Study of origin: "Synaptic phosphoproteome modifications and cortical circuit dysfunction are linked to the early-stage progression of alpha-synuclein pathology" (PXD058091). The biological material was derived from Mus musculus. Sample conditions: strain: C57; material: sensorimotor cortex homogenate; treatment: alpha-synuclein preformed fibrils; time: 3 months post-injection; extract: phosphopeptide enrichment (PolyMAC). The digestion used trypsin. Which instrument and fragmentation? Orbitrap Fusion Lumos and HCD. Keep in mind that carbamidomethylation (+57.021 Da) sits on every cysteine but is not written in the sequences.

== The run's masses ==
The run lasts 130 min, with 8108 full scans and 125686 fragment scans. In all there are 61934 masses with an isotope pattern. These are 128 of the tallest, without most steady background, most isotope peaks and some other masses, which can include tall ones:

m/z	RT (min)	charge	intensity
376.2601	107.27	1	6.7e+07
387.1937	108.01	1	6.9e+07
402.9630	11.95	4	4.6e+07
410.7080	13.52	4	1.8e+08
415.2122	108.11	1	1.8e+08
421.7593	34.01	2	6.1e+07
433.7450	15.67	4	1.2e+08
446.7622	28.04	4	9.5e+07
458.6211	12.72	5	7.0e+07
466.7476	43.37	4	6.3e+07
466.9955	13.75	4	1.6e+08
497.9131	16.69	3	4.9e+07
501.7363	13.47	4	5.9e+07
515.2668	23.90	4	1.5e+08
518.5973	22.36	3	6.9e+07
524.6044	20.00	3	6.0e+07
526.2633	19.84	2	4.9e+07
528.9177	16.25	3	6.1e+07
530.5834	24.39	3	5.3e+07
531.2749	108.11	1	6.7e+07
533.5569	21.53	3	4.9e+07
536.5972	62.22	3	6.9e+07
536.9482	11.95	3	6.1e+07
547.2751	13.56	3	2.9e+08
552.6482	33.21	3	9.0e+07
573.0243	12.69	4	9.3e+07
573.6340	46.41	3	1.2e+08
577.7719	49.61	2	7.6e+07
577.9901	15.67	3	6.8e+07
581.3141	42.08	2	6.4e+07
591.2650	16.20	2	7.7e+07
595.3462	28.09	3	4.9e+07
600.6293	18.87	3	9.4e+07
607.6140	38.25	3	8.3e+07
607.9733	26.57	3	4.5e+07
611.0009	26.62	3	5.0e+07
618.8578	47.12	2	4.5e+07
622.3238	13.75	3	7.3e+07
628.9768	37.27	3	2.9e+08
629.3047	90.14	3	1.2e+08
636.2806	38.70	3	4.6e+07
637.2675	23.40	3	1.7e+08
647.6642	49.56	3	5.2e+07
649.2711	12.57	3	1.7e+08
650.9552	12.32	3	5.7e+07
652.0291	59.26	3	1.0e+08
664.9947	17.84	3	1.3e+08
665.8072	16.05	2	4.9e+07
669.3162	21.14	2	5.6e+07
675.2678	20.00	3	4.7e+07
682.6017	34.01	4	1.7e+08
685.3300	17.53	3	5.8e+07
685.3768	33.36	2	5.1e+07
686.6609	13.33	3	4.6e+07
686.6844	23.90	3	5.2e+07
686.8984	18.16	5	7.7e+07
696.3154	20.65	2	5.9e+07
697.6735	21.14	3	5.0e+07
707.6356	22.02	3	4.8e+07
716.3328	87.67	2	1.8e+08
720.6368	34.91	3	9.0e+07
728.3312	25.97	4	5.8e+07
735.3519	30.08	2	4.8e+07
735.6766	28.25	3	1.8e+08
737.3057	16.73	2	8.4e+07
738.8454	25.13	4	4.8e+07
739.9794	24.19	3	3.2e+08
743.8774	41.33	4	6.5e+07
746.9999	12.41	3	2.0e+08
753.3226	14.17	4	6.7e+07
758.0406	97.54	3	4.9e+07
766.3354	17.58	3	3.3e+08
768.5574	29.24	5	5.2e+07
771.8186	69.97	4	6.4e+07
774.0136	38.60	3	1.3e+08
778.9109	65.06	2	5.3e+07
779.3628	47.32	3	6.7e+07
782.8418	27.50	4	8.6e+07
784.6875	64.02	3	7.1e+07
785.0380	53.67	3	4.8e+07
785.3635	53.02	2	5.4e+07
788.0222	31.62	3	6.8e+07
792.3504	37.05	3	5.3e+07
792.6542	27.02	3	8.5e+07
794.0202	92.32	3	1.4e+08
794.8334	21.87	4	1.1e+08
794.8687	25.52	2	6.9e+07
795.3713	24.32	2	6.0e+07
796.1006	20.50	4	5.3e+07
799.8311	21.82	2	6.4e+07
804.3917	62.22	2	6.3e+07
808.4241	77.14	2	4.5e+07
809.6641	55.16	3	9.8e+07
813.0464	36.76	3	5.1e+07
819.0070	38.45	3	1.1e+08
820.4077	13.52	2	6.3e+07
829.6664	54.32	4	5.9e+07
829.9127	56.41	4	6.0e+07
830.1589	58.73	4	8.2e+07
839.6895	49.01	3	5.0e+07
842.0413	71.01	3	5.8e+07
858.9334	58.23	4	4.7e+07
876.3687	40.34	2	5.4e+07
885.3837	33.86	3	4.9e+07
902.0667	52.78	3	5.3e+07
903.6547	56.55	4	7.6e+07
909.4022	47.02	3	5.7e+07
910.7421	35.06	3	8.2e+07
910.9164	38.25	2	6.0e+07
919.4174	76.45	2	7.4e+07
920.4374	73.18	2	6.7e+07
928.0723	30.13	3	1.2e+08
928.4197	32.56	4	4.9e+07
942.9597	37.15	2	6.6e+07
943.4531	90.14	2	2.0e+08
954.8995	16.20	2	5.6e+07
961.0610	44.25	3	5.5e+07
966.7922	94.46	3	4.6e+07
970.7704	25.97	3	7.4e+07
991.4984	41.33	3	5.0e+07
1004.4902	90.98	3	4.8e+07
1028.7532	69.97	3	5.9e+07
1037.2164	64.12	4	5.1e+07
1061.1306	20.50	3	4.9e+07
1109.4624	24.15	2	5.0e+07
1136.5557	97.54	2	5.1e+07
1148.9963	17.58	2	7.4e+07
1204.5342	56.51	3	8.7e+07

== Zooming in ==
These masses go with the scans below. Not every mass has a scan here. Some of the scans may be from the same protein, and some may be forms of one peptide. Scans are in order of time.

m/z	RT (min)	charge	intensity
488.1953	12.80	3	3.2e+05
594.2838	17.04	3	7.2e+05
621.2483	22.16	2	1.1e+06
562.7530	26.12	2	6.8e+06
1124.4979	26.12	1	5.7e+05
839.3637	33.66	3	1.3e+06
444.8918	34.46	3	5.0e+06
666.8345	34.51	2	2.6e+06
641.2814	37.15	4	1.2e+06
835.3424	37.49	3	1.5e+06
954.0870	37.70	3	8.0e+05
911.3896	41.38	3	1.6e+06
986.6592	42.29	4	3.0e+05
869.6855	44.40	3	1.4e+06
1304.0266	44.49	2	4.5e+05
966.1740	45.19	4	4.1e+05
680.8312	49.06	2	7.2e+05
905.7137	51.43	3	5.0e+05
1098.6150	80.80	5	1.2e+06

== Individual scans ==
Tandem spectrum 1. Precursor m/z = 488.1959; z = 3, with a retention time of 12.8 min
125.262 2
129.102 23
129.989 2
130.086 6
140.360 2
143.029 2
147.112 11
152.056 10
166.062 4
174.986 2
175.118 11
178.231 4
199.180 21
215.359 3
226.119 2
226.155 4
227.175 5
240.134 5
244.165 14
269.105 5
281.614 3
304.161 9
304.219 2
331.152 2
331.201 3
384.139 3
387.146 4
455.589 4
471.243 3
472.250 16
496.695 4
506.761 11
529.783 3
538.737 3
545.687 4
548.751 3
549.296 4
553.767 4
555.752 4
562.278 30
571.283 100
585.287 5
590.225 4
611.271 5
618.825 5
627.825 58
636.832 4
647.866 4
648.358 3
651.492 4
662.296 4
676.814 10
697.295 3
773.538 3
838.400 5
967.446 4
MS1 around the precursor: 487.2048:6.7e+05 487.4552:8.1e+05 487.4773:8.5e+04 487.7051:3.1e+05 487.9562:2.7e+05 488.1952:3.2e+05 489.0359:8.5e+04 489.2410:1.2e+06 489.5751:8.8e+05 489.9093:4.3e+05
Rank 1: MHDS[Phospho]HLSSDEPK - likely / MHDSHLS[Phospho]SDEPK - long shot
Marked peaks under the best match:
125.262 2 unknown
129.102 23 y1-H2O
129.989 2 unknown
130.086 6 y1-NH3
140.360 2 unknown
143.029 2 unknown
147.112 11 y1
152.056 10 unknown
166.062 4 unknown
174.986 2 unknown
175.118 11 unknown
178.231 4 unknown
199.180 21 unknown
215.359 3 unknown
226.119 2 unknown
226.155 4 y2-H2O
227.175 5 unknown
240.134 5 unknown
244.165 14 y2
269.105 5 b2
281.614 3 unknown
304.161 9 unknown
304.219 2 unknown
331.152 2 unknown
331.201 3 unknown
384.139 3 unknown
387.146 4 unknown
455.589 4 unknown
471.243 3 unknown
472.250 16 unknown
496.695 4 b9-H3PO4(2+)
506.761 11 unknown
529.783 3 unknown
538.737 3 unknown
545.687 4 b9(2+)
548.751 3 y10-H3PO4(2+)
549.296 4 unknown
553.767 4 unknown
555.752 4 unknown
562.278 30 unknown
571.283 100 unknown
585.287 5 unknown
590.225 4 unknown
611.271 5 unknown
618.825 5 unknown
627.825 58 unknown
636.832 4 unknown
647.866 4 unknown
648.358 3 unknown
651.492 4 unknown
662.296 4 y6
676.814 10 unknown
697.295 3 unknown
773.538 3 unknown
838.400 5 unknown
967.446 4 unknown

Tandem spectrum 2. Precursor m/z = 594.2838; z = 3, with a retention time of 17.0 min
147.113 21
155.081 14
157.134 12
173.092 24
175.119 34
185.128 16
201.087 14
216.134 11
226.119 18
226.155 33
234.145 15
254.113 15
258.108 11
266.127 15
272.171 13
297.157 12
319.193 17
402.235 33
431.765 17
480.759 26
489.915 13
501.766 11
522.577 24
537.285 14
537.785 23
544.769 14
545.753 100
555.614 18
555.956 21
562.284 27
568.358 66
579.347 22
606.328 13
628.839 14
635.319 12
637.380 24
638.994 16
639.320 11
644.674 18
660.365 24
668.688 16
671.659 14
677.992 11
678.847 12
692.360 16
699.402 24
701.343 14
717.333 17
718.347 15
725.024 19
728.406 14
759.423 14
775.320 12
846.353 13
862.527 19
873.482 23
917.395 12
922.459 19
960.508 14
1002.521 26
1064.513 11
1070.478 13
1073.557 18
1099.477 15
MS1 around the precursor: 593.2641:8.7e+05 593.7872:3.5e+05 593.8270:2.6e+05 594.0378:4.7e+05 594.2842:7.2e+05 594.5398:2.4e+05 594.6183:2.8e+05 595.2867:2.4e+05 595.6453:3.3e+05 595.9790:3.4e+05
Rank 1: KAGGDCKPTS[Phospho]PSLPASK - likely / KAGGDCKPT[Phospho]SPSLPASK - long shot
Marked peaks under the best match:
147.113 21 y1
155.081 14 unknown
157.134 12 unknown
173.092 24 unknown
175.119 34 unknown
185.128 16 unknown
201.087 14 unknown
216.134 11 y2-H2O
226.119 18 unknown
226.155 33 unknown
234.145 15 y2
254.113 15 unknown
258.108 11 unknown
266.127 15 unknown
272.171 13 unknown
297.157 12 b4-NH3
319.193 17 unknown
402.235 33 y4
431.765 17 unknown
480.759 26 unknown
489.915 13 unknown
501.766 11 unknown
522.577 24 unknown
537.285 14 unknown
537.785 23 unknown
544.769 14 unknown
545.753 100 unknown
555.614 18 unknown
555.956 21 unknown
562.284 27 unknown
568.358 66 unknown
579.347 22 unknown
606.328 13 unknown
628.839 14 unknown
635.319 12 unknown
637.380 24 unknown
638.994 16 unknown
639.320 11 unknown
644.674 18 unknown
660.365 24 unknown
668.688 16 unknown
671.659 14 unknown
677.992 11 unknown
678.847 12 unknown
692.360 16 unknown
699.402 24 y7
701.343 14 unknown
717.333 17 b7
718.347 15 unknown
725.024 19 unknown
728.406 14 unknown
759.423 14 unknown
775.320 12 unknown
846.353 13 unknown
862.527 19 unknown
873.482 23 unknown
917.395 12 unknown
922.459 19 unknown
960.508 14 unknown
1002.521 26 unknown
1064.513 11 unknown
1070.478 13 unknown
1073.557 18 unknown
1099.477 15 unknown
Probable second peptide in the scan: IAENVEEVKR [z=2] - 175.119 [y1], 185.128 [b2], 660.365 [y5], 873.482 [y7], 1002.521 [y8], 1073.557 [y9]

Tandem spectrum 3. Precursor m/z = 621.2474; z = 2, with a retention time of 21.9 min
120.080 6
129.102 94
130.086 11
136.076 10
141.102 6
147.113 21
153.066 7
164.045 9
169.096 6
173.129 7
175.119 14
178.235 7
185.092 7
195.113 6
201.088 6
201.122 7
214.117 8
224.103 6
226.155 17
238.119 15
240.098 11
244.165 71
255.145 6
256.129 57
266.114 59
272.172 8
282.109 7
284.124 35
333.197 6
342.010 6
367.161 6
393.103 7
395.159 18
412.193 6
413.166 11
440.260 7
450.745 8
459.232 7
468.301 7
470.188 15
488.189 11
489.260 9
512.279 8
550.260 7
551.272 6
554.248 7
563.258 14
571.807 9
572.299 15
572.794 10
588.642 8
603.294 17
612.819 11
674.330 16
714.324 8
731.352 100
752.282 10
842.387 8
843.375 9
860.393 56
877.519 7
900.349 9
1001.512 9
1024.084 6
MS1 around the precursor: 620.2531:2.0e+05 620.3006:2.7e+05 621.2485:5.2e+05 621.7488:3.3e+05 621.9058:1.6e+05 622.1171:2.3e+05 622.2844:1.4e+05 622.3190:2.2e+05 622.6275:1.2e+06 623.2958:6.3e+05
Rank 1: [Acetyl]-AS[Phospho]TEGANNMPK - toss-up / [Acetyl]-AST[Phospho]EGANNMPK - toss-up
Marked peaks under the best match:
120.080 6 unknown
129.102 94 y1-H2O
130.086 11 y1-NH3
136.076 10 unknown
141.102 6 unknown
147.113 21 y1
153.066 7 unknown
164.045 9 unknown
169.096 6 unknown
173.129 7 unknown
175.119 14 unknown
178.235 7 unknown
185.092 7 unknown
195.113 6 unknown
201.088 6 unknown
201.122 7 unknown
214.117 8 unknown
224.103 6 unknown
226.155 17 y2-H2O
238.119 15 unknown
240.098 11 unknown
244.165 71 y2
255.145 6 unknown
256.129 57 unknown
266.114 59 unknown
272.172 8 unknown
282.109 7 unknown
284.124 35 b3-H3PO4
333.197 6 unknown
342.010 6 unknown
367.161 6 unknown
393.103 7 unknown
395.159 18 unknown
412.193 6 unknown
413.166 11 b4-H3PO4
440.260 7 unknown
450.745 8 unknown
459.232 7 unknown
468.301 7 unknown
470.188 15 b5-H3PO4
488.189 11 unknown
489.260 9 unknown
512.279 8 unknown
550.260 7 unknown
551.272 6 unknown
554.248 7 unknown
563.258 14 unknown
571.807 9 unknown
572.299 15 unknown
572.794 10 unknown
588.642 8 unknown
603.294 17 y5
612.819 11 unknown
674.330 16 y6
714.324 8 y7-NH3
731.352 100 y7
752.282 10 unknown
842.387 8 y8-H2O
843.375 9 y8-NH3
860.393 56 y8
877.519 7 unknown
900.349 9 b9-H3PO4
1001.512 9 unknown
1024.084 6 unknown

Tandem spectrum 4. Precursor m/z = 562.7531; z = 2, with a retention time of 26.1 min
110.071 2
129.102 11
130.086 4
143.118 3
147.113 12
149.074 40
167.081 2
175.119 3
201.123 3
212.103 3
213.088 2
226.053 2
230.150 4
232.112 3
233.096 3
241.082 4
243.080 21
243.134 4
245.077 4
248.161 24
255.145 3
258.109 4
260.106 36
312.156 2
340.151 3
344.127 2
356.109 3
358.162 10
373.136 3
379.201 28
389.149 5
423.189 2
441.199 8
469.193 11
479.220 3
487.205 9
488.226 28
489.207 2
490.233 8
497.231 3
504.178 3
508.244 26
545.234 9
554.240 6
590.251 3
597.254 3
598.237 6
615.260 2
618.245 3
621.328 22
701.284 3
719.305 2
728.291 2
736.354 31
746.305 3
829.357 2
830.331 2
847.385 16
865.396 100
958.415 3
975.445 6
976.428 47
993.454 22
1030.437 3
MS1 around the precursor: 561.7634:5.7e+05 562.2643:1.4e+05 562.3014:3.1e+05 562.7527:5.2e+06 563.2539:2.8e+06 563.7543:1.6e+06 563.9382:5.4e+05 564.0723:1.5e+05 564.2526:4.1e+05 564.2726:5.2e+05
Rank 1: MQEDIEMTK - near certain
Marked peaks:
110.071 2 unknown
129.102 11 y1-H2O
130.086 4 y1-NH3
143.118 3 unknown
147.113 12 y1
149.074 40 unknown
167.081 2 unknown
175.119 3 unknown
201.123 3 unknown
212.103 3 unknown
213.088 2 unknown
226.053 2 unknown
230.150 4 y2-H2O
232.112 3 a2
233.096 3 internal-MT
241.082 4 unknown
243.080 21 b2-NH3
243.134 4 internal-IE
245.077 4 internal-ED
248.161 24 y2
255.145 3 unknown
258.109 4 internal-QE
260.106 36 b2
312.156 2 unknown
340.151 3 internal-EDI-H2O
344.127 2 unknown
356.109 3 unknown
358.162 10 internal-EDI
373.136 3 internal-QED
379.201 28 y3
389.149 5 b3
423.189 2 unknown
441.199 8 unknown
469.193 11 unknown
479.220 3 unknown
487.205 9 internal-EDIE
488.226 28 y8-H2O(2+)
489.207 2 unknown
490.233 8 y4-H2O
497.231 3 y8(2+)
504.178 3 b4
508.244 26 y4
545.234 9 unknown
554.240 6 precursor-NH3(2+)
590.251 3 unknown
597.254 3 unknown
598.237 6 unknown
615.260 2 unknown
618.245 3 unknown
621.328 22 y5
701.284 3 unknown
719.305 2 unknown
728.291 2 b6-H2O
736.354 31 y6
746.305 3 b6
829.357 2 unknown
830.331 2 unknown
847.385 16 y7-H2O
865.396 100 y7
958.415 3 unknown
975.445 6 y8-H2O
976.428 47 y8-NH3
993.454 22 y8
1030.437 3 unknown

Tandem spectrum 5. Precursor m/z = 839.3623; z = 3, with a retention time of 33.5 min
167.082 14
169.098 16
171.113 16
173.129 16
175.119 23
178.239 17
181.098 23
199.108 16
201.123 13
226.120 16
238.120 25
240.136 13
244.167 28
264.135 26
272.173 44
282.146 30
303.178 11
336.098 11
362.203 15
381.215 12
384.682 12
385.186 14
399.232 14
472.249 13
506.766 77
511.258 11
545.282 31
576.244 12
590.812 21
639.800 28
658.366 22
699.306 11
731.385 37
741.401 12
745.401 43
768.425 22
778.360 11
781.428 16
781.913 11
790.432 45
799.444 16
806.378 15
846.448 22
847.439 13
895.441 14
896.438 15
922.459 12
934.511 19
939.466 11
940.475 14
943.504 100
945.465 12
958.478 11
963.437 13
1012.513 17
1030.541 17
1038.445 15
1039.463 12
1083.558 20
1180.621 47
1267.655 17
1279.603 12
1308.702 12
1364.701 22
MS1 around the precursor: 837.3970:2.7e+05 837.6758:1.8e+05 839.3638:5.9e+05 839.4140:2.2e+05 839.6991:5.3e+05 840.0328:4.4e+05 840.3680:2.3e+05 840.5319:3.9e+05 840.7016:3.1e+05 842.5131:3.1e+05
Rank 1: AAPTTSSSSS[Phospho]PPSPAS[Phospho]PTSLNQGAR - toss-up / AAPTTS[Phospho]SSSSPPSPAS[Phospho]PTSLNQGAR - long shot / AAPTTSSS[Phospho]SSPPSPAS[Phospho]PTSLNQGAR - long shot / AAPTTSS[Phospho]SSSPPSPAS[Phospho]PTSLNQGAR - long shot
Marked peaks under the best match:
167.082 14 unknown
169.098 16 internal-AP
171.113 16 internal-PT-CO
173.129 16 internal-SL-CO
175.119 23 y1
178.239 17 unknown
181.098 23 internal-PT-H2O
199.108 16 internal-PT
201.123 13 internal-SL
226.120 16 unknown
238.120 25 unknown
240.136 13 b3
244.167 28 unknown
264.135 26 internal-PPS-H2O
272.173 44 unknown
282.146 30 internal-PPS
303.178 11 y3
336.098 11 internal-PAS[Phospho]
362.203 15 unknown
381.215 12 unknown
384.682 12 unknown
385.186 14 unknown
399.232 14 unknown
472.249 13 y9(2+)
506.766 77 y10-H3PO4(2+)
511.258 11 b6-H2O
545.282 31 y5
576.244 12 unknown
590.812 21 y12-H3PO4(2+)
639.800 28 y12(2+)
658.366 22 y6
699.306 11 unknown
731.385 37 y15-H3PO4(2+)
741.401 12 unknown
745.401 43 y7
768.425 22 unknown
778.360 11 unknown
781.428 16 unknown
781.913 11 unknown
790.432 45 unknown
799.444 16 unknown
806.378 15 unknown
846.448 22 y8
847.439 13 unknown
895.441 14 unknown
896.438 15 unknown
922.459 12 unknown
934.511 19 unknown
939.466 11 unknown
940.475 14 unknown
943.504 100 y9
945.465 12 unknown
958.478 11 unknown
963.437 13 unknown
1012.513 17 y10-H3PO4
1030.541 17 unknown
1038.445 15 unknown
1039.463 12 y21-H3PO4(2+)
1083.558 20 y11-H3PO4
1180.621 47 y12-H3PO4
1267.655 17 y13-H3PO4
1279.603 12 unknown
1308.702 12 unknown
1364.701 22 y14-H3PO4

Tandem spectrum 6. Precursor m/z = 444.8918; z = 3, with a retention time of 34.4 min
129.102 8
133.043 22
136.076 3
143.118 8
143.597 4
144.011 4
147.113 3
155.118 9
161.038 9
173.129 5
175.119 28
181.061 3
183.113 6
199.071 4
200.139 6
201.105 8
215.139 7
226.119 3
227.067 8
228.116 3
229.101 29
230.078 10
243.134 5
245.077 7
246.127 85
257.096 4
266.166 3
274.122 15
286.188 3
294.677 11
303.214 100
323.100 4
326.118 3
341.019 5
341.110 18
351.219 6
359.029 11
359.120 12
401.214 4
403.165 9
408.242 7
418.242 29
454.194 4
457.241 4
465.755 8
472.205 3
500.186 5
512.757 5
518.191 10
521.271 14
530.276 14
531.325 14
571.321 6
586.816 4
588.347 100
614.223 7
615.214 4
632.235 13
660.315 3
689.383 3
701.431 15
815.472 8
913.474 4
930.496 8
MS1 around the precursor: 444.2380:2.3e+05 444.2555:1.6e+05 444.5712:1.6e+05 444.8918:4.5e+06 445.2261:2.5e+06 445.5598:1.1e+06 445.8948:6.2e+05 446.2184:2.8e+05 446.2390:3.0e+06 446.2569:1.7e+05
Rank 1: CLEDNLGIDKR - near certain
Marked peaks:
129.102 8 unknown
133.043 22 a1
136.076 3 unknown
143.118 8 unknown
143.597 4 y2-NH3(2+)
144.011 4 unknown
147.113 3 unknown
155.118 9 unknown
161.038 9 unknown
173.129 5 unknown
175.119 28 y1
181.061 3 unknown
183.113 6 unknown
199.071 4 unknown
200.139 6 unknown
201.105 8 unknown
215.139 7 internal-LE-CO
226.119 3 unknown
227.067 8 internal-ED-H2O
228.116 3 unknown
229.101 29 unknown
230.078 10 internal-DN
243.134 5 internal-LE
245.077 7 internal-ED
246.127 85 a2
257.096 4 unknown
266.166 3 y4(2+)
274.122 15 b2
286.188 3 y2-NH3
294.677 11 y5(2+)
303.214 100 y2
323.100 4 unknown
326.118 3 unknown
341.019 5 unknown
341.110 18 internal-EDN-H2O
351.219 6 y6(2+)
359.029 11 unknown
359.120 12 internal-EDN
401.214 4 y3-NH3
403.165 9 b3
408.242 7 y7(2+)
418.242 29 y3
454.194 4 unknown
457.241 4 y8-NH3(2+)
465.755 8 y8(2+)
472.205 3 internal-LEDN
500.186 5 b4-H2O
512.757 5 unknown
518.191 10 b4
521.271 14 y9-H2O(2+)
530.276 14 y9(2+)
531.325 14 y4
571.321 6 y5-NH3
586.816 4 y10(2+)
588.347 100 y5
614.223 7 b5-H2O
615.214 4 b5-NH3
632.235 13 b5
660.315 3 unknown
689.383 3 unknown
701.431 15 y6
815.472 8 y7
913.474 4 y8-NH3
930.496 8 y8

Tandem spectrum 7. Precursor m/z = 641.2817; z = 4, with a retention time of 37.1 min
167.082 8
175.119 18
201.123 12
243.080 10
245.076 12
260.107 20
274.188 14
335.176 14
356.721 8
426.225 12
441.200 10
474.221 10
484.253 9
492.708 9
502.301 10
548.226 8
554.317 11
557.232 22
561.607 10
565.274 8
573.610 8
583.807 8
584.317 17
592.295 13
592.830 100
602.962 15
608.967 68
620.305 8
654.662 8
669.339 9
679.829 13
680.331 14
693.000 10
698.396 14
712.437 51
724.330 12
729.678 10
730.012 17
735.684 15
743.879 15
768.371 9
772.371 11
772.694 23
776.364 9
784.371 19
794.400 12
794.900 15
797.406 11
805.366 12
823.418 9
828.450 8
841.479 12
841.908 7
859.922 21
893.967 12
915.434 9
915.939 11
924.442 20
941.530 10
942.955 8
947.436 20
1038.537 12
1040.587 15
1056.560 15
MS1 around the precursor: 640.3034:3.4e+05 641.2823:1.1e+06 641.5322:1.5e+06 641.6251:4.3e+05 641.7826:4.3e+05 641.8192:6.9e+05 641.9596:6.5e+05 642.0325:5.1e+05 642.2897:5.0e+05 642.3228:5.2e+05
Rank 1: MQEDIEMTKTQS[Phospho]IYDDKNHR - very likely / MQEDIEMTKT[Phospho]QSIYDDKNHR - long shot
Marked peaks under the best match:
167.082 8 unknown
175.119 18 y1
201.123 12 unknown
243.080 10 b2-NH3
245.076 12 unknown
260.107 20 b2
274.188 14 unknown
335.176 14 y5(2+)
356.721 8 unknown
426.225 12 y3
441.200 10 unknown
474.221 10 y7(2+)
484.253 9 unknown
492.708 9 unknown
502.301 10 unknown
548.226 8 unknown
554.317 11 y4
557.232 22 unknown
561.607 10 unknown
565.274 8 y9-H3PO4(2+)
573.610 8 unknown
583.807 8 unknown
584.317 17 unknown
592.295 13 unknown
592.830 100 unknown
602.962 15 unknown
608.967 68 unknown
620.305 8 unknown
654.662 8 unknown
669.339 9 y5
679.829 13 y11-H3PO4(2+)
680.331 14 y11-H3PO4(2+)+i
693.000 10 unknown
698.396 14 unknown
712.437 51 unknown
724.330 12 unknown
729.678 10 unknown
730.012 17 unknown
735.684 15 unknown
743.879 15 y12-H3PO4(2+)
768.371 9 unknown
772.371 11 unknown
772.694 23 unknown
776.364 9 unknown
784.371 19 y6
794.400 12 y13-H3PO4(2+)
794.900 15 y13-H3PO4(2+)+i
797.406 11 unknown
805.366 12 unknown
823.418 9 unknown
828.450 8 unknown
841.479 12 unknown
841.908 7 unknown
859.922 21 y14-H3PO4(2+)
893.967 12 unknown
915.434 9 unknown
915.939 11 unknown
924.442 20 y15-H3PO4(2+)
941.530 10 unknown
942.955 8 unknown
947.436 20 y7
1038.537 12 unknown
1040.587 15 unknown
1056.560 15 unknown

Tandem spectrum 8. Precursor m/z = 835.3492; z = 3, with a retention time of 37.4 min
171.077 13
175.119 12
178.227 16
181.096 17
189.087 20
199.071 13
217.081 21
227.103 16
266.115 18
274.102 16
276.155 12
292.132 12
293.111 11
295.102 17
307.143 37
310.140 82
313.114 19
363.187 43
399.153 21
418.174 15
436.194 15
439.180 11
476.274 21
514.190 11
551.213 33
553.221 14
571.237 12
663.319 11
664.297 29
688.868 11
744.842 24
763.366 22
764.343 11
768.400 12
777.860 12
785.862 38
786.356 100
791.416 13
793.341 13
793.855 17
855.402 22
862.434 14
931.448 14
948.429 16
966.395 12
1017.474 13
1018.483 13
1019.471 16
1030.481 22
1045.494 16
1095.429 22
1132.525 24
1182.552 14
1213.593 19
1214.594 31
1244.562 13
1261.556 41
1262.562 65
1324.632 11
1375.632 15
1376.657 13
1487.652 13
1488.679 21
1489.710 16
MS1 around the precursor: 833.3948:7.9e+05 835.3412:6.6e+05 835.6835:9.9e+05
Rank 1: ESNSNQCVYAAHNS[Phospho]VVIDECK - near certain
Marked peaks:
171.077 13 unknown
175.119 12 unknown
178.227 16 unknown
181.096 17 unknown
189.087 20 a2
199.071 13 b2-H2O
217.081 21 b2
227.103 16 unknown
266.115 18 unknown
274.102 16 unknown
276.155 12 unknown
292.132 12 unknown
293.111 11 unknown
295.102 17 unknown
307.143 37 y2
310.140 82 unknown
313.114 19 b3-H2O
363.187 43 unknown
399.153 21 unknown
418.174 15 y3-H2O
436.194 15 unknown
439.180 11 unknown
476.274 21 unknown
514.190 11 b5-H2O
551.213 33 y4
553.221 14 unknown
571.237 12 unknown
663.319 11 unknown
664.297 29 y5
688.868 11 unknown
744.842 24 unknown
763.366 22 y6
764.343 11 unknown
768.400 12 unknown
777.860 12 unknown
785.862 38 unknown
786.356 100 unknown
791.416 13 unknown
793.341 13 y13(2+)
793.855 17 unknown
855.402 22 unknown
862.434 14 y7
931.448 14 y8-H3PO4
948.429 16 unknown
966.395 12 unknown
1017.474 13 unknown
1018.483 13 unknown
1019.471 16 unknown
1030.481 22 unknown
1045.494 16 y9-H3PO4
1095.429 22 unknown
1132.525 24 unknown
1182.552 14 y10-H3PO4
1213.593 19 unknown
1214.594 31 unknown
1244.562 13 unknown
1261.556 41 unknown
1262.562 65 unknown
1324.632 11 y12-H3PO4
1375.632 15 unknown
1376.657 13 unknown
1487.652 13 unknown
1488.679 21 unknown
1489.710 16 unknown

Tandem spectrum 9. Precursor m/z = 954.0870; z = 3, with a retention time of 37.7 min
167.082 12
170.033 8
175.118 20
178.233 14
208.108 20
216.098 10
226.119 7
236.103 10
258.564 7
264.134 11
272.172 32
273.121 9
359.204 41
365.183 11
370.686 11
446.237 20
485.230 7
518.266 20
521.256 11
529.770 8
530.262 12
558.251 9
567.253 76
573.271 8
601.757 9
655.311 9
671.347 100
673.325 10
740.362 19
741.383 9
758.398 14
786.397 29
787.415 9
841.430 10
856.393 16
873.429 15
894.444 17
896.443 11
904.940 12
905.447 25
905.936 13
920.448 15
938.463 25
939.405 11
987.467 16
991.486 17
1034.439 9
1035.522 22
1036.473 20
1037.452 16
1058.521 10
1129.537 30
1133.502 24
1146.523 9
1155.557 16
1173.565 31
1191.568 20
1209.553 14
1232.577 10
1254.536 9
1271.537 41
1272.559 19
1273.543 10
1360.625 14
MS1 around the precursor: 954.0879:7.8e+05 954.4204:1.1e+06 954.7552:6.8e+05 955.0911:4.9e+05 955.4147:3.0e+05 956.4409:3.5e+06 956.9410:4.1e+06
Rank 1: KQAEDTISNASSQLSS[Phospho]PPTS[Phospho]PQSSPR - very likely / KQAEDTISNASSQLS[Phospho]SPPTS[Phospho]PQSSPR - long shot
Marked peaks under the best match:
167.082 12 unknown
170.033 8 unknown
175.118 20 y1
178.233 14 unknown
208.108 20 unknown
216.098 10 internal-SQ
226.119 7 internal-PQ
236.103 10 unknown
258.564 7 unknown
264.134 11 unknown
272.172 32 y2
273.121 9 internal-SNA
359.204 41 y3
365.183 11 unknown
370.686 11 y7-H3PO4(2+)
446.237 20 y4
485.230 7 b9-H2O(2+)
518.266 20 y10-H3PO4(2+)
521.256 11 b10-NH3(2+)
529.770 8 b10(2+)
530.262 12 unknown
558.251 9 y10-H2O(2+)
567.253 76 y10(2+)
573.271 8 b11(2+)
601.757 9 y11-H3PO4(2+)
655.311 9 b6-H2O
671.347 100 y6
673.325 10 b6
740.362 19 y7-H3PO4
741.383 9 unknown
758.398 14 unknown
786.397 29 b7
787.415 9 unknown
841.430 10 y8-H3PO4
856.393 16 b8-NH3
873.429 15 b8
894.444 17 unknown
896.443 11 unknown
904.940 12 unknown
905.447 25 unknown
905.936 13 unknown
920.448 15 unknown
938.463 25 y9-H3PO4
939.405 11 y8
987.467 16 b9
991.486 17 unknown
1034.439 9 unknown
1035.522 22 y10-H3PO4
1036.473 20 unknown
1037.452 16 unknown
1058.521 10 b10
1129.537 30 unknown
1133.502 24 y10
1146.523 9 unknown
1155.557 16 unknown
1173.565 31 unknown
1191.568 20 unknown
1209.553 14 unknown
1232.577 10 b12
1254.536 9 unknown
1271.537 41 unknown
1272.559 19 unknown
1273.543 10 unknown
1360.625 14 b13

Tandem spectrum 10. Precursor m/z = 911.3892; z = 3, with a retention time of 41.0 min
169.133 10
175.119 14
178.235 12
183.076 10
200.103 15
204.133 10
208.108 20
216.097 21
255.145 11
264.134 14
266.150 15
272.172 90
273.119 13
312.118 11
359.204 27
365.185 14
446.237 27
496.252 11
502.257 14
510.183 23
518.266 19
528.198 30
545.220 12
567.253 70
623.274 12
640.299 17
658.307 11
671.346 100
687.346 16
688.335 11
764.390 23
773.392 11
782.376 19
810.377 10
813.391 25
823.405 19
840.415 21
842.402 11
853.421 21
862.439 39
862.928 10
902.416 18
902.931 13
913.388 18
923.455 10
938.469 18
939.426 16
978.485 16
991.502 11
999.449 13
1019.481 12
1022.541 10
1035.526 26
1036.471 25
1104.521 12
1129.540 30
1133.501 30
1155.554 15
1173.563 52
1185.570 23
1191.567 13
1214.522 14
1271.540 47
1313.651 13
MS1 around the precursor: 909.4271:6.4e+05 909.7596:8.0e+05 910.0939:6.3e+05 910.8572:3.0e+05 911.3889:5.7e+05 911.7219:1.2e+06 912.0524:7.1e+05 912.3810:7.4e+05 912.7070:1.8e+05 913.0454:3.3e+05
Rank 1: QAEDTISNASSQLSS[Phospho]PPTS[Phospho]PQSSPR - toss-up / QAEDTISNASSQLS[Phospho]SPPTS[Phospho]PQSSPR - long shot / QAEDTISNAS[Phospho]SQLSSPPTS[Phospho]PQSSPR - long shot / QAEDTISNASS[Phospho]QLSSPPTS[Phospho]PQSSPR - long shot
Marked peaks under the best match:
169.133 10 unknown
175.119 14 y1
178.235 12 unknown
183.076 10 b2-NH3
200.103 15 b2
204.133 10 unknown
208.108 20 unknown
216.097 21 internal-SQ
255.145 11 y2-NH3
264.134 14 unknown
266.150 15 unknown
272.172 90 y2
273.119 13 internal-SNA
312.118 11 b3-NH3
359.204 27 y3
365.185 14 unknown
446.237 27 y4
496.252 11 unknown
502.257 14 unknown
510.183 23 unknown
518.266 19 y10-H3PO4(2+)
528.198 30 b5-NH3
545.220 12 b5
567.253 70 y10(2+)
623.274 12 unknown
640.299 17 b6-H2O
658.307 11 b6
671.346 100 y6
687.346 16 unknown
688.335 11 unknown
764.390 23 unknown
773.392 11 unknown
782.376 19 unknown
810.377 10 unknown
813.391 25 unknown
823.405 19 unknown
840.415 21 unknown
842.402 11 unknown
853.421 21 unknown
862.439 39 unknown
862.928 10 unknown
902.416 18 unknown
902.931 13 unknown
913.388 18 b9-NH3
923.455 10 unknown
938.469 18 y9-H3PO4
939.426 16 unknown
978.485 16 unknown
991.502 11 unknown
999.449 13 unknown
1019.481 12 unknown
1022.541 10 unknown
1035.526 26 y10-H3PO4
1036.471 25 unknown
1104.521 12 unknown
1129.540 30 unknown
1133.501 30 y10
1155.554 15 unknown
1173.563 52 unknown
1185.570 23 unknown
1191.567 13 unknown
1214.522 14 b12-H2O
1271.540 47 unknown
1313.651 13 unknown

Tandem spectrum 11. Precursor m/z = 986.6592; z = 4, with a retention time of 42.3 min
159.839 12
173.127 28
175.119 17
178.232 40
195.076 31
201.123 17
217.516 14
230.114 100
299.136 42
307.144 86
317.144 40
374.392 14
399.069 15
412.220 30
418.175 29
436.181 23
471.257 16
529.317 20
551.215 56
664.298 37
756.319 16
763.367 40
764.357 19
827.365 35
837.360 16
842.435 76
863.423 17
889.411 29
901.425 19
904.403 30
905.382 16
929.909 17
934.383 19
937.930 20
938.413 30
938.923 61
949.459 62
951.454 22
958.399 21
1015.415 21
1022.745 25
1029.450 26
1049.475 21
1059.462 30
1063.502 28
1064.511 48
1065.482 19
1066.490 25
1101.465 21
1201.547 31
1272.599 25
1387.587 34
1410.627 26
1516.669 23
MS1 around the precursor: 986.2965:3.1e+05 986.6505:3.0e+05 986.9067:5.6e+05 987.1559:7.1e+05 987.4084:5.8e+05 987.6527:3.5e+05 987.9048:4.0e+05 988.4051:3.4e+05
Rank 1: TQSIYDDKNHRES[Phospho]NS[Phospho]NQCVYAAHN[Deamidated]SVVIDECK selected as M+1 - toss-up / TQSIYDDKNHRES[Phospho]NS[Phospho]N[Deamidated]QCVYAAHNSVVIDECK selected as M+1 - long shot / TQSIYDDKNHRES[Phospho]N[Deamidated]S[Phospho]NQCVYAAHNSVVIDECK selected as M+1 - long shot / TQSIYDDKN[Deamidated]HRES[Phospho]NS[Phospho]NQCVYAAHNSVVIDECK selected as M+1 - long shot
Marked peaks under the best match:
159.839 12 unknown
173.127 28 internal-SI-CO
175.119 17 unknown
178.232 40 unknown
195.076 31 unknown
201.123 17 internal-SI
217.516 14 unknown
230.114 100 b2
299.136 42 b3-H2O
307.144 86 y2
317.144 40 b3
374.392 14 unknown
399.069 15 unknown
412.220 30 b4-H2O
418.175 29 y3-H2O
436.181 23 y3
471.257 16 unknown
529.317 20 unknown
551.215 56 y4
664.298 37 y5
756.319 16 unknown
763.367 40 y6
764.357 19 unknown
827.365 35 unknown
837.360 16 unknown
842.435 76 unknown
863.423 17 unknown
889.411 29 unknown
901.425 19 unknown
904.403 30 unknown
905.382 16 unknown
929.909 17 unknown
934.383 19 unknown
937.930 20 unknown
938.413 30 y16-H2O(2+)
938.923 61 y16-NH3(2+)
949.459 62 y8
951.454 22 b8
958.399 21 unknown
1015.415 21 unknown
1022.745 25 unknown
1029.450 26 unknown
1049.475 21 unknown
1059.462 30 unknown
1063.502 28 unknown
1064.511 48 y9
1065.482 19 b9
1066.490 25 b9+i
1101.465 21 unknown
1201.547 31 y10
1272.599 25 y11
1387.587 34 unknown
1410.627 26 unknown
1516.669 23 unknown

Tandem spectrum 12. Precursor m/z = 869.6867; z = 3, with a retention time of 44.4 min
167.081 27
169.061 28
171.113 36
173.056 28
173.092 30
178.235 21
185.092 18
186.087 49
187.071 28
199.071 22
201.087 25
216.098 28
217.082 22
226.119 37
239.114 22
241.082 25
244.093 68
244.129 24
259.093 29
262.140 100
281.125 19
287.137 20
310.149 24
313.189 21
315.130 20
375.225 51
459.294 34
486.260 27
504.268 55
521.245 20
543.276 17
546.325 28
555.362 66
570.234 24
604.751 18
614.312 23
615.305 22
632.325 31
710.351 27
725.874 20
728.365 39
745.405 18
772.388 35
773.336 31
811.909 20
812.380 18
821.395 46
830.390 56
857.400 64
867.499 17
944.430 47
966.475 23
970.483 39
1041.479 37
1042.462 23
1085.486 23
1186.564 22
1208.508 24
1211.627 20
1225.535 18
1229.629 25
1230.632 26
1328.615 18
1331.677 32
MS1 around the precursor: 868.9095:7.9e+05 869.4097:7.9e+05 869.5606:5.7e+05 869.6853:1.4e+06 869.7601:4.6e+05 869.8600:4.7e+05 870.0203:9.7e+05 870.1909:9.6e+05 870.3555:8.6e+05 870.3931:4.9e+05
Rank 1: GDAAGDKLELSEDS[Phospho]PNS[Phospho]EQELDK - very likely
Marked peaks:
167.081 27 unknown
169.061 28 unknown
171.113 36 unknown
173.056 28 b2
173.092 30 unknown
178.235 21 unknown
185.092 18 unknown
186.087 49 unknown
187.071 28 internal-DA
199.071 22 internal-SE-H2O
201.087 25 unknown
216.098 28 a3
217.082 22 internal-SE
226.119 37 unknown
239.114 22 unknown
241.082 25 unknown
244.093 68 b3
244.129 24 y2-H2O
259.093 29 unknown
262.140 100 y2
281.125 19 unknown
287.137 20 a4
310.149 24 unknown
313.189 21 unknown
315.130 20 b4
375.225 51 y3
459.294 34 unknown
486.260 27 y4-H2O
504.268 55 y4
521.245 20 y9-H3PO4(2+)
543.276 17 unknown
546.325 28 unknown
555.362 66 unknown
570.234 24 y9(2+)
604.751 18 y10-H3PO4(2+)
614.312 23 y5-H2O
615.305 22 y5-NH3
632.325 31 y5
710.351 27 b8-H2O
725.874 20 unknown
728.365 39 unknown
745.405 18 unknown
772.388 35 unknown
773.336 31 unknown
811.909 20 unknown
812.380 18 unknown
821.395 46 unknown
830.390 56 y7-H3PO4
857.400 64 b9
867.499 17 unknown
944.430 47 y8-H3PO4
966.475 23 unknown
970.483 39 b10
1041.479 37 y9-H3PO4
1042.462 23 unknown
1085.486 23 unknown
1186.564 22 b12
1208.508 24 unknown
1211.627 20 unknown
1225.535 18 unknown
1229.629 25 unknown
1230.632 26 unknown
1328.615 18 unknown
1331.677 32 unknown

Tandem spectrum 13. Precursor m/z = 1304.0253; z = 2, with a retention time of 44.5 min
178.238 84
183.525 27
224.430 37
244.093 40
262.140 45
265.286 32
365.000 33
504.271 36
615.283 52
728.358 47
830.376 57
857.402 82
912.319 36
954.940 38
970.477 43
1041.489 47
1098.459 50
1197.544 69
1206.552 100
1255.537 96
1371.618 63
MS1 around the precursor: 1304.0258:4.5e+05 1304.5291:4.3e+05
The same neutral mass as scan 12, at another charge and at about the same time. Recurring here: that scan's b3, b9, y2 and y4.
Rank 1: GDAAGDKLELSEDS[Phospho]PNS[Phospho]EQELDK - likely / GDAAGDKLELS[Phospho]EDSPNS[Phospho]EQELDK - long shot
Marked peaks under the best match:
178.238 84 unknown
183.525 27 unknown
224.430 37 unknown
244.093 40 b3
262.140 45 y2
265.286 32 unknown
365.000 33 unknown
504.271 36 y4
615.283 52 unknown
728.358 47 b8
830.376 57 unknown
857.402 82 b9
912.319 36 unknown
954.940 38 unknown
970.477 43 unknown
1041.489 47 y9-H3PO4
1098.459 50 unknown
1197.544 69 unknown
1206.552 100 unknown
1255.537 96 unknown
1371.618 63 unknown

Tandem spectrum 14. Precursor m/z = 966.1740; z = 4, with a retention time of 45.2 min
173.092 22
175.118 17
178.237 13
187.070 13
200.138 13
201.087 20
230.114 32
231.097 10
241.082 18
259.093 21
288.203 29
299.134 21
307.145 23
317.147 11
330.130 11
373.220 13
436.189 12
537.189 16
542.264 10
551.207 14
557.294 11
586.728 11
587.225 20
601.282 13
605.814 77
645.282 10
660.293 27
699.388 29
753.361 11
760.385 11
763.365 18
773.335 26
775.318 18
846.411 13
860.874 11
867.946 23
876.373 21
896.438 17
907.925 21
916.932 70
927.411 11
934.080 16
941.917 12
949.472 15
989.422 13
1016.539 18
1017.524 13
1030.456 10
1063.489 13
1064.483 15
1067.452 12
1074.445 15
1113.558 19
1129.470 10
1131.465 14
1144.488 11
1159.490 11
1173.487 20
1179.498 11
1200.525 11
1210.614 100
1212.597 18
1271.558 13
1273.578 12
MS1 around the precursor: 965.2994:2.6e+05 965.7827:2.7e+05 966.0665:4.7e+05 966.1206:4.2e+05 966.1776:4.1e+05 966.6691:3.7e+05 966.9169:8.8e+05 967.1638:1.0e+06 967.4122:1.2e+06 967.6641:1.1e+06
Rank 1: TQSIYDDKNHRESNS[Phospho]NQCVYAAHNSVVIDECK - long shot / TQSIY[Phospho]DDKNHRESNSNQCVYAAHNSVVIDECK - long shot / TQSIYDDKNHRES[Phospho]NSNQCVYAAHNSVVIDECK - long shot
Marked peaks under the best match:
173.092 22 unknown
175.118 17 unknown
178.237 13 unknown
187.070 13 unknown
200.138 13 unknown
201.087 20 unknown
230.114 32 b2
231.097 10 unknown
241.082 18 unknown
259.093 21 unknown
288.203 29 unknown
299.134 21 b3-H2O
307.145 23 y2
317.147 11 b3
330.130 11 unknown
373.220 13 unknown
436.189 12 y3
537.189 16 unknown
542.264 10 unknown
551.207 14 y4
557.294 11 unknown
586.728 11 unknown
587.225 20 unknown
601.282 13 unknown
605.814 77 unknown
645.282 10 unknown
660.293 27 unknown
699.388 29 unknown
753.361 11 y13(2+)
760.385 11 unknown
763.365 18 y6
773.335 26 unknown
775.318 18 unknown
846.411 13 unknown
860.874 11 unknown
867.946 23 unknown
876.373 21 unknown
896.438 17 unknown
907.925 21 unknown
916.932 70 unknown
927.411 11 unknown
934.080 16 unknown
941.917 12 unknown
949.472 15 y8
989.422 13 unknown
1016.539 18 unknown
1017.524 13 unknown
1030.456 10 unknown
1063.489 13 y9
1064.483 15 unknown
1067.452 12 unknown
1074.445 15 unknown
1113.558 19 unknown
1129.470 10 b18(2+)
1131.465 14 unknown
1144.488 11 y19(2+)
1159.490 11 unknown
1173.487 20 unknown
1179.498 11 y20-NH3(2+)
1200.525 11 unknown
1210.614 100 unknown
1212.597 18 unknown
1271.558 13 unknown
1273.578 12 unknown

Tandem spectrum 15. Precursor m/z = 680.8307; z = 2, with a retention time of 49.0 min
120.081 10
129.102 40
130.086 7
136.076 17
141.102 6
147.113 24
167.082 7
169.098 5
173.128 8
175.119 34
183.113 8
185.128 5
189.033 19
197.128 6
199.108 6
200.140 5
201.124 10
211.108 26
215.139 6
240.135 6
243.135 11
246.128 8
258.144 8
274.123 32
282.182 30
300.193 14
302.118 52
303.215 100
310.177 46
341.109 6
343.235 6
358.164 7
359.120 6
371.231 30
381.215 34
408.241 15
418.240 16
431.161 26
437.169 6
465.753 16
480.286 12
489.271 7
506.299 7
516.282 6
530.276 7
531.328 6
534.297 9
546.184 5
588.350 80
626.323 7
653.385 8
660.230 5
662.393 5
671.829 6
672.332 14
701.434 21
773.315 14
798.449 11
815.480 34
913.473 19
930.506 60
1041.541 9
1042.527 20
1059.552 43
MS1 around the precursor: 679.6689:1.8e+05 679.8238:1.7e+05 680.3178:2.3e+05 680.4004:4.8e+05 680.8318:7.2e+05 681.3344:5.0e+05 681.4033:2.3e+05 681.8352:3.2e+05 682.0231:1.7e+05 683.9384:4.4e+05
Relative to scan 6, the neutral mass is about 27.99 Da heavier. Recurring here: that scan's y4, y5, y6, y7, y7(2+), y8, y8(2+) and y9(2+). Shifted by that mass: scan 6's b2 to 302.118, b3 to 431.161, b4 to 546.184, b5 to 660.230.
Rank 1: [Formyl]-CLEDNLGIDKR - very likely
Marked peaks:
120.081 10 unknown
129.102 40 unknown
130.086 7 unknown
136.076 17 unknown
141.102 6 unknown
147.113 24 unknown
167.082 7 unknown
169.098 5 unknown
173.128 8 unknown
175.119 34 y1
183.113 8 unknown
185.128 5 unknown
189.033 19 b1
197.128 6 unknown
199.108 6 unknown
200.140 5 unknown
201.124 10 unknown
211.108 26 unknown
215.139 6 internal-LE-CO
240.135 6 unknown
243.135 11 internal-LE
246.128 8 unknown
258.144 8 unknown
274.123 32 a2
282.182 30 unknown
300.193 14 unknown
302.118 52 b2
303.215 100 y2
310.177 46 unknown
341.109 6 internal-EDN-H2O
343.235 6 unknown
358.164 7 internal-LED
359.120 6 internal-EDN
371.231 30 unknown
381.215 34 unknown
408.241 15 y7(2+)
418.240 16 y3
431.161 26 b3
437.169 6 unknown
465.753 16 y8(2+)
480.286 12 unknown
489.271 7 unknown
506.299 7 unknown
516.282 6 unknown
530.276 7 y9(2+)
531.328 6 y4
534.297 9 unknown
546.184 5 b4
588.350 80 y5
626.323 7 unknown
653.385 8 unknown
660.230 5 b5
662.393 5 unknown
671.829 6 precursor-H2O(2+)
672.332 14 unknown
701.434 21 y6
773.315 14 b6
798.449 11 y7-NH3
815.480 34 y7
913.473 19 y8-NH3
930.506 60 y8
1041.541 9 y9-H2O
1042.527 20 y9-NH3
1059.552 43 y9

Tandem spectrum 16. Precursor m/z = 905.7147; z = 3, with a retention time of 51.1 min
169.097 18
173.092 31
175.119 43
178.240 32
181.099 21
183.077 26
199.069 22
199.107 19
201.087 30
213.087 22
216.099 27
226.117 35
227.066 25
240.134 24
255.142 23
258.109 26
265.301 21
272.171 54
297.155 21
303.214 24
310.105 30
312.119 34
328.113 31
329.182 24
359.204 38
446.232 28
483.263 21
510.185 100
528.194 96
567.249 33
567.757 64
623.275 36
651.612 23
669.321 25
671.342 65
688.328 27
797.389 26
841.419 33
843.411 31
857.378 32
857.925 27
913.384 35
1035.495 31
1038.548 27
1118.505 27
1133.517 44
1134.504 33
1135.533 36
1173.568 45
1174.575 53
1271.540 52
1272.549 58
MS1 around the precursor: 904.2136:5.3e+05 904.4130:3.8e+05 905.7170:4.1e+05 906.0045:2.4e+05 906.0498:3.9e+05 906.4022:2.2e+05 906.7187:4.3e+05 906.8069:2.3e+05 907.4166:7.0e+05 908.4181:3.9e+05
Rank 1: [Gln->pyro-Glu]-QAEDTISNASSQLSS[Phospho]PPTS[Phospho]PQSSPR - toss-up / [Gln->pyro-Glu]-QAEDTISNASSQLS[Phospho]SPPTS[Phospho]PQSSPR - long shot / [Gln->pyro-Glu]-QAEDTISNASSQLSS[Phospho]PPT[Phospho]SPQSSPR - long shot / [Gln->pyro-Glu]-QAEDTISNASS[Phospho]QLSSPPTS[Phospho]PQSSPR - long shot
Marked peaks under the best match:
169.097 18 unknown
173.092 31 unknown
175.119 43 y1
178.240 32 unknown
181.099 21 unknown
183.077 26 b2
199.069 22 unknown
199.107 19 unknown
201.087 30 unknown
213.087 22 unknown
216.099 27 unknown
226.117 35 unknown
227.066 25 unknown
240.134 24 unknown
255.142 23 y2-NH3
258.109 26 unknown
265.301 21 unknown
272.171 54 y2
297.155 21 unknown
303.214 24 unknown
310.105 30 unknown
312.119 34 b3
328.113 31 unknown
329.182 24 internal-SQL
359.204 38 y3
446.232 28 y4
483.263 21 unknown
510.185 100 b5-H2O
528.194 96 b5
567.249 33 y10(2+)
567.757 64 unknown
623.275 36 b6-H2O
651.612 23 unknown
669.321 25 unknown
671.342 65 y6
688.328 27 unknown
797.389 26 unknown
841.419 33 y8-H3PO4
843.411 31 unknown
857.378 32 unknown
857.925 27 unknown
913.384 35 b9
1035.495 31 unknown
1038.548 27 unknown
1118.505 27 unknown
1133.517 44 y10
1134.504 33 unknown
1135.533 36 unknown
1173.568 45 unknown
1174.575 53 unknown
1271.540 52 unknown
1272.549 58 unknown

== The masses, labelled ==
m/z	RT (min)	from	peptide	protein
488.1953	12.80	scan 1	MHDS[Phospho]HLSSDEPK (site uncertain)	Slc1a2
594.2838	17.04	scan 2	KAGGDCKPTS[Phospho]PSLPASK (site uncertain)	Skt
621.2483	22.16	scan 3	[Acetyl]-AS[Phospho]TEGANNMPK (site uncertain)	Slc1a2
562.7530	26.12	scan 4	MQEDIEMTK	Slc1a2
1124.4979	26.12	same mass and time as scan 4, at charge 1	MQEDIEMTK	Slc1a2
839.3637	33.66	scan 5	AAPTTSSSSS[Phospho]PPSPAS[Phospho]PTSLNQGAR (only a guess)	Skt, if the peptide is right
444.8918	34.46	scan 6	CLEDNLGIDKR	Slc1a2
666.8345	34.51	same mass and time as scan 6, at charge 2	CLEDNLGIDKR	Slc1a2
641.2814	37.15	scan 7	MQEDIEMTKTQS[Phospho]IYDDKNHR (site uncertain)	Slc1a2
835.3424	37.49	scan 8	ESNSNQCVYAAHNS[Phospho]VVIDECK	Slc1a2
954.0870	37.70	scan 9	KQAEDTISNASSQLSS[Phospho]PPTS[Phospho]PQSSPR (site uncertain)	Rapgef2
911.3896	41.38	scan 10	QAEDTISNASSQLSS[Phospho]PPTS[Phospho]PQSSPR (only a guess)	Rapgef2, if the peptide is right
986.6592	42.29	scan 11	TQSIYDDKNHRES[Phospho]NS[Phospho]NQCVYAAHN[Deamidated]SVVIDECK selected as M+1 (only a guess)	Slc1a2, if the peptide is right
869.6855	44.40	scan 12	GDAAGDKLELSEDS[Phospho]PNS[Phospho]EQELDK	Skt
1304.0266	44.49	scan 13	GDAAGDKLELSEDS[Phospho]PNS[Phospho]EQELDK (site uncertain)	Skt
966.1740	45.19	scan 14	TQSIYDDKNHRESNS[Phospho]NQCVYAAHNSVVIDECK (only a guess)	Slc1a2, if the peptide is right
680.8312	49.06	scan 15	[Formyl]-CLEDNLGIDKR	Slc1a2
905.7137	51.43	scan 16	[Gln->pyro-Glu]-QAEDTISNASSQLSS[Phospho]PPTS[Phospho]PQSSPR (only a guess)	Rapgef2, if the peptide is right
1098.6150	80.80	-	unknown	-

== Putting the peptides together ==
- Scans 1, 3, 4, 6, 7, 8 and 15: 6 peptides of Excitatory amino acid transporter 2 (Slc1a2, P43006). These scans cover residues 2-12, 18-29, 373-383 and 509-549 of its 572 residues. Scans 11 and 14 may belong here too.
- Scans 2, 12 and 13: 2 peptides of Sickle tail protein (Skt, A2AQ25). These scans cover residues 1022-1044 and 1787-1803 of its 1946 residues. Scan 5 may belong here too.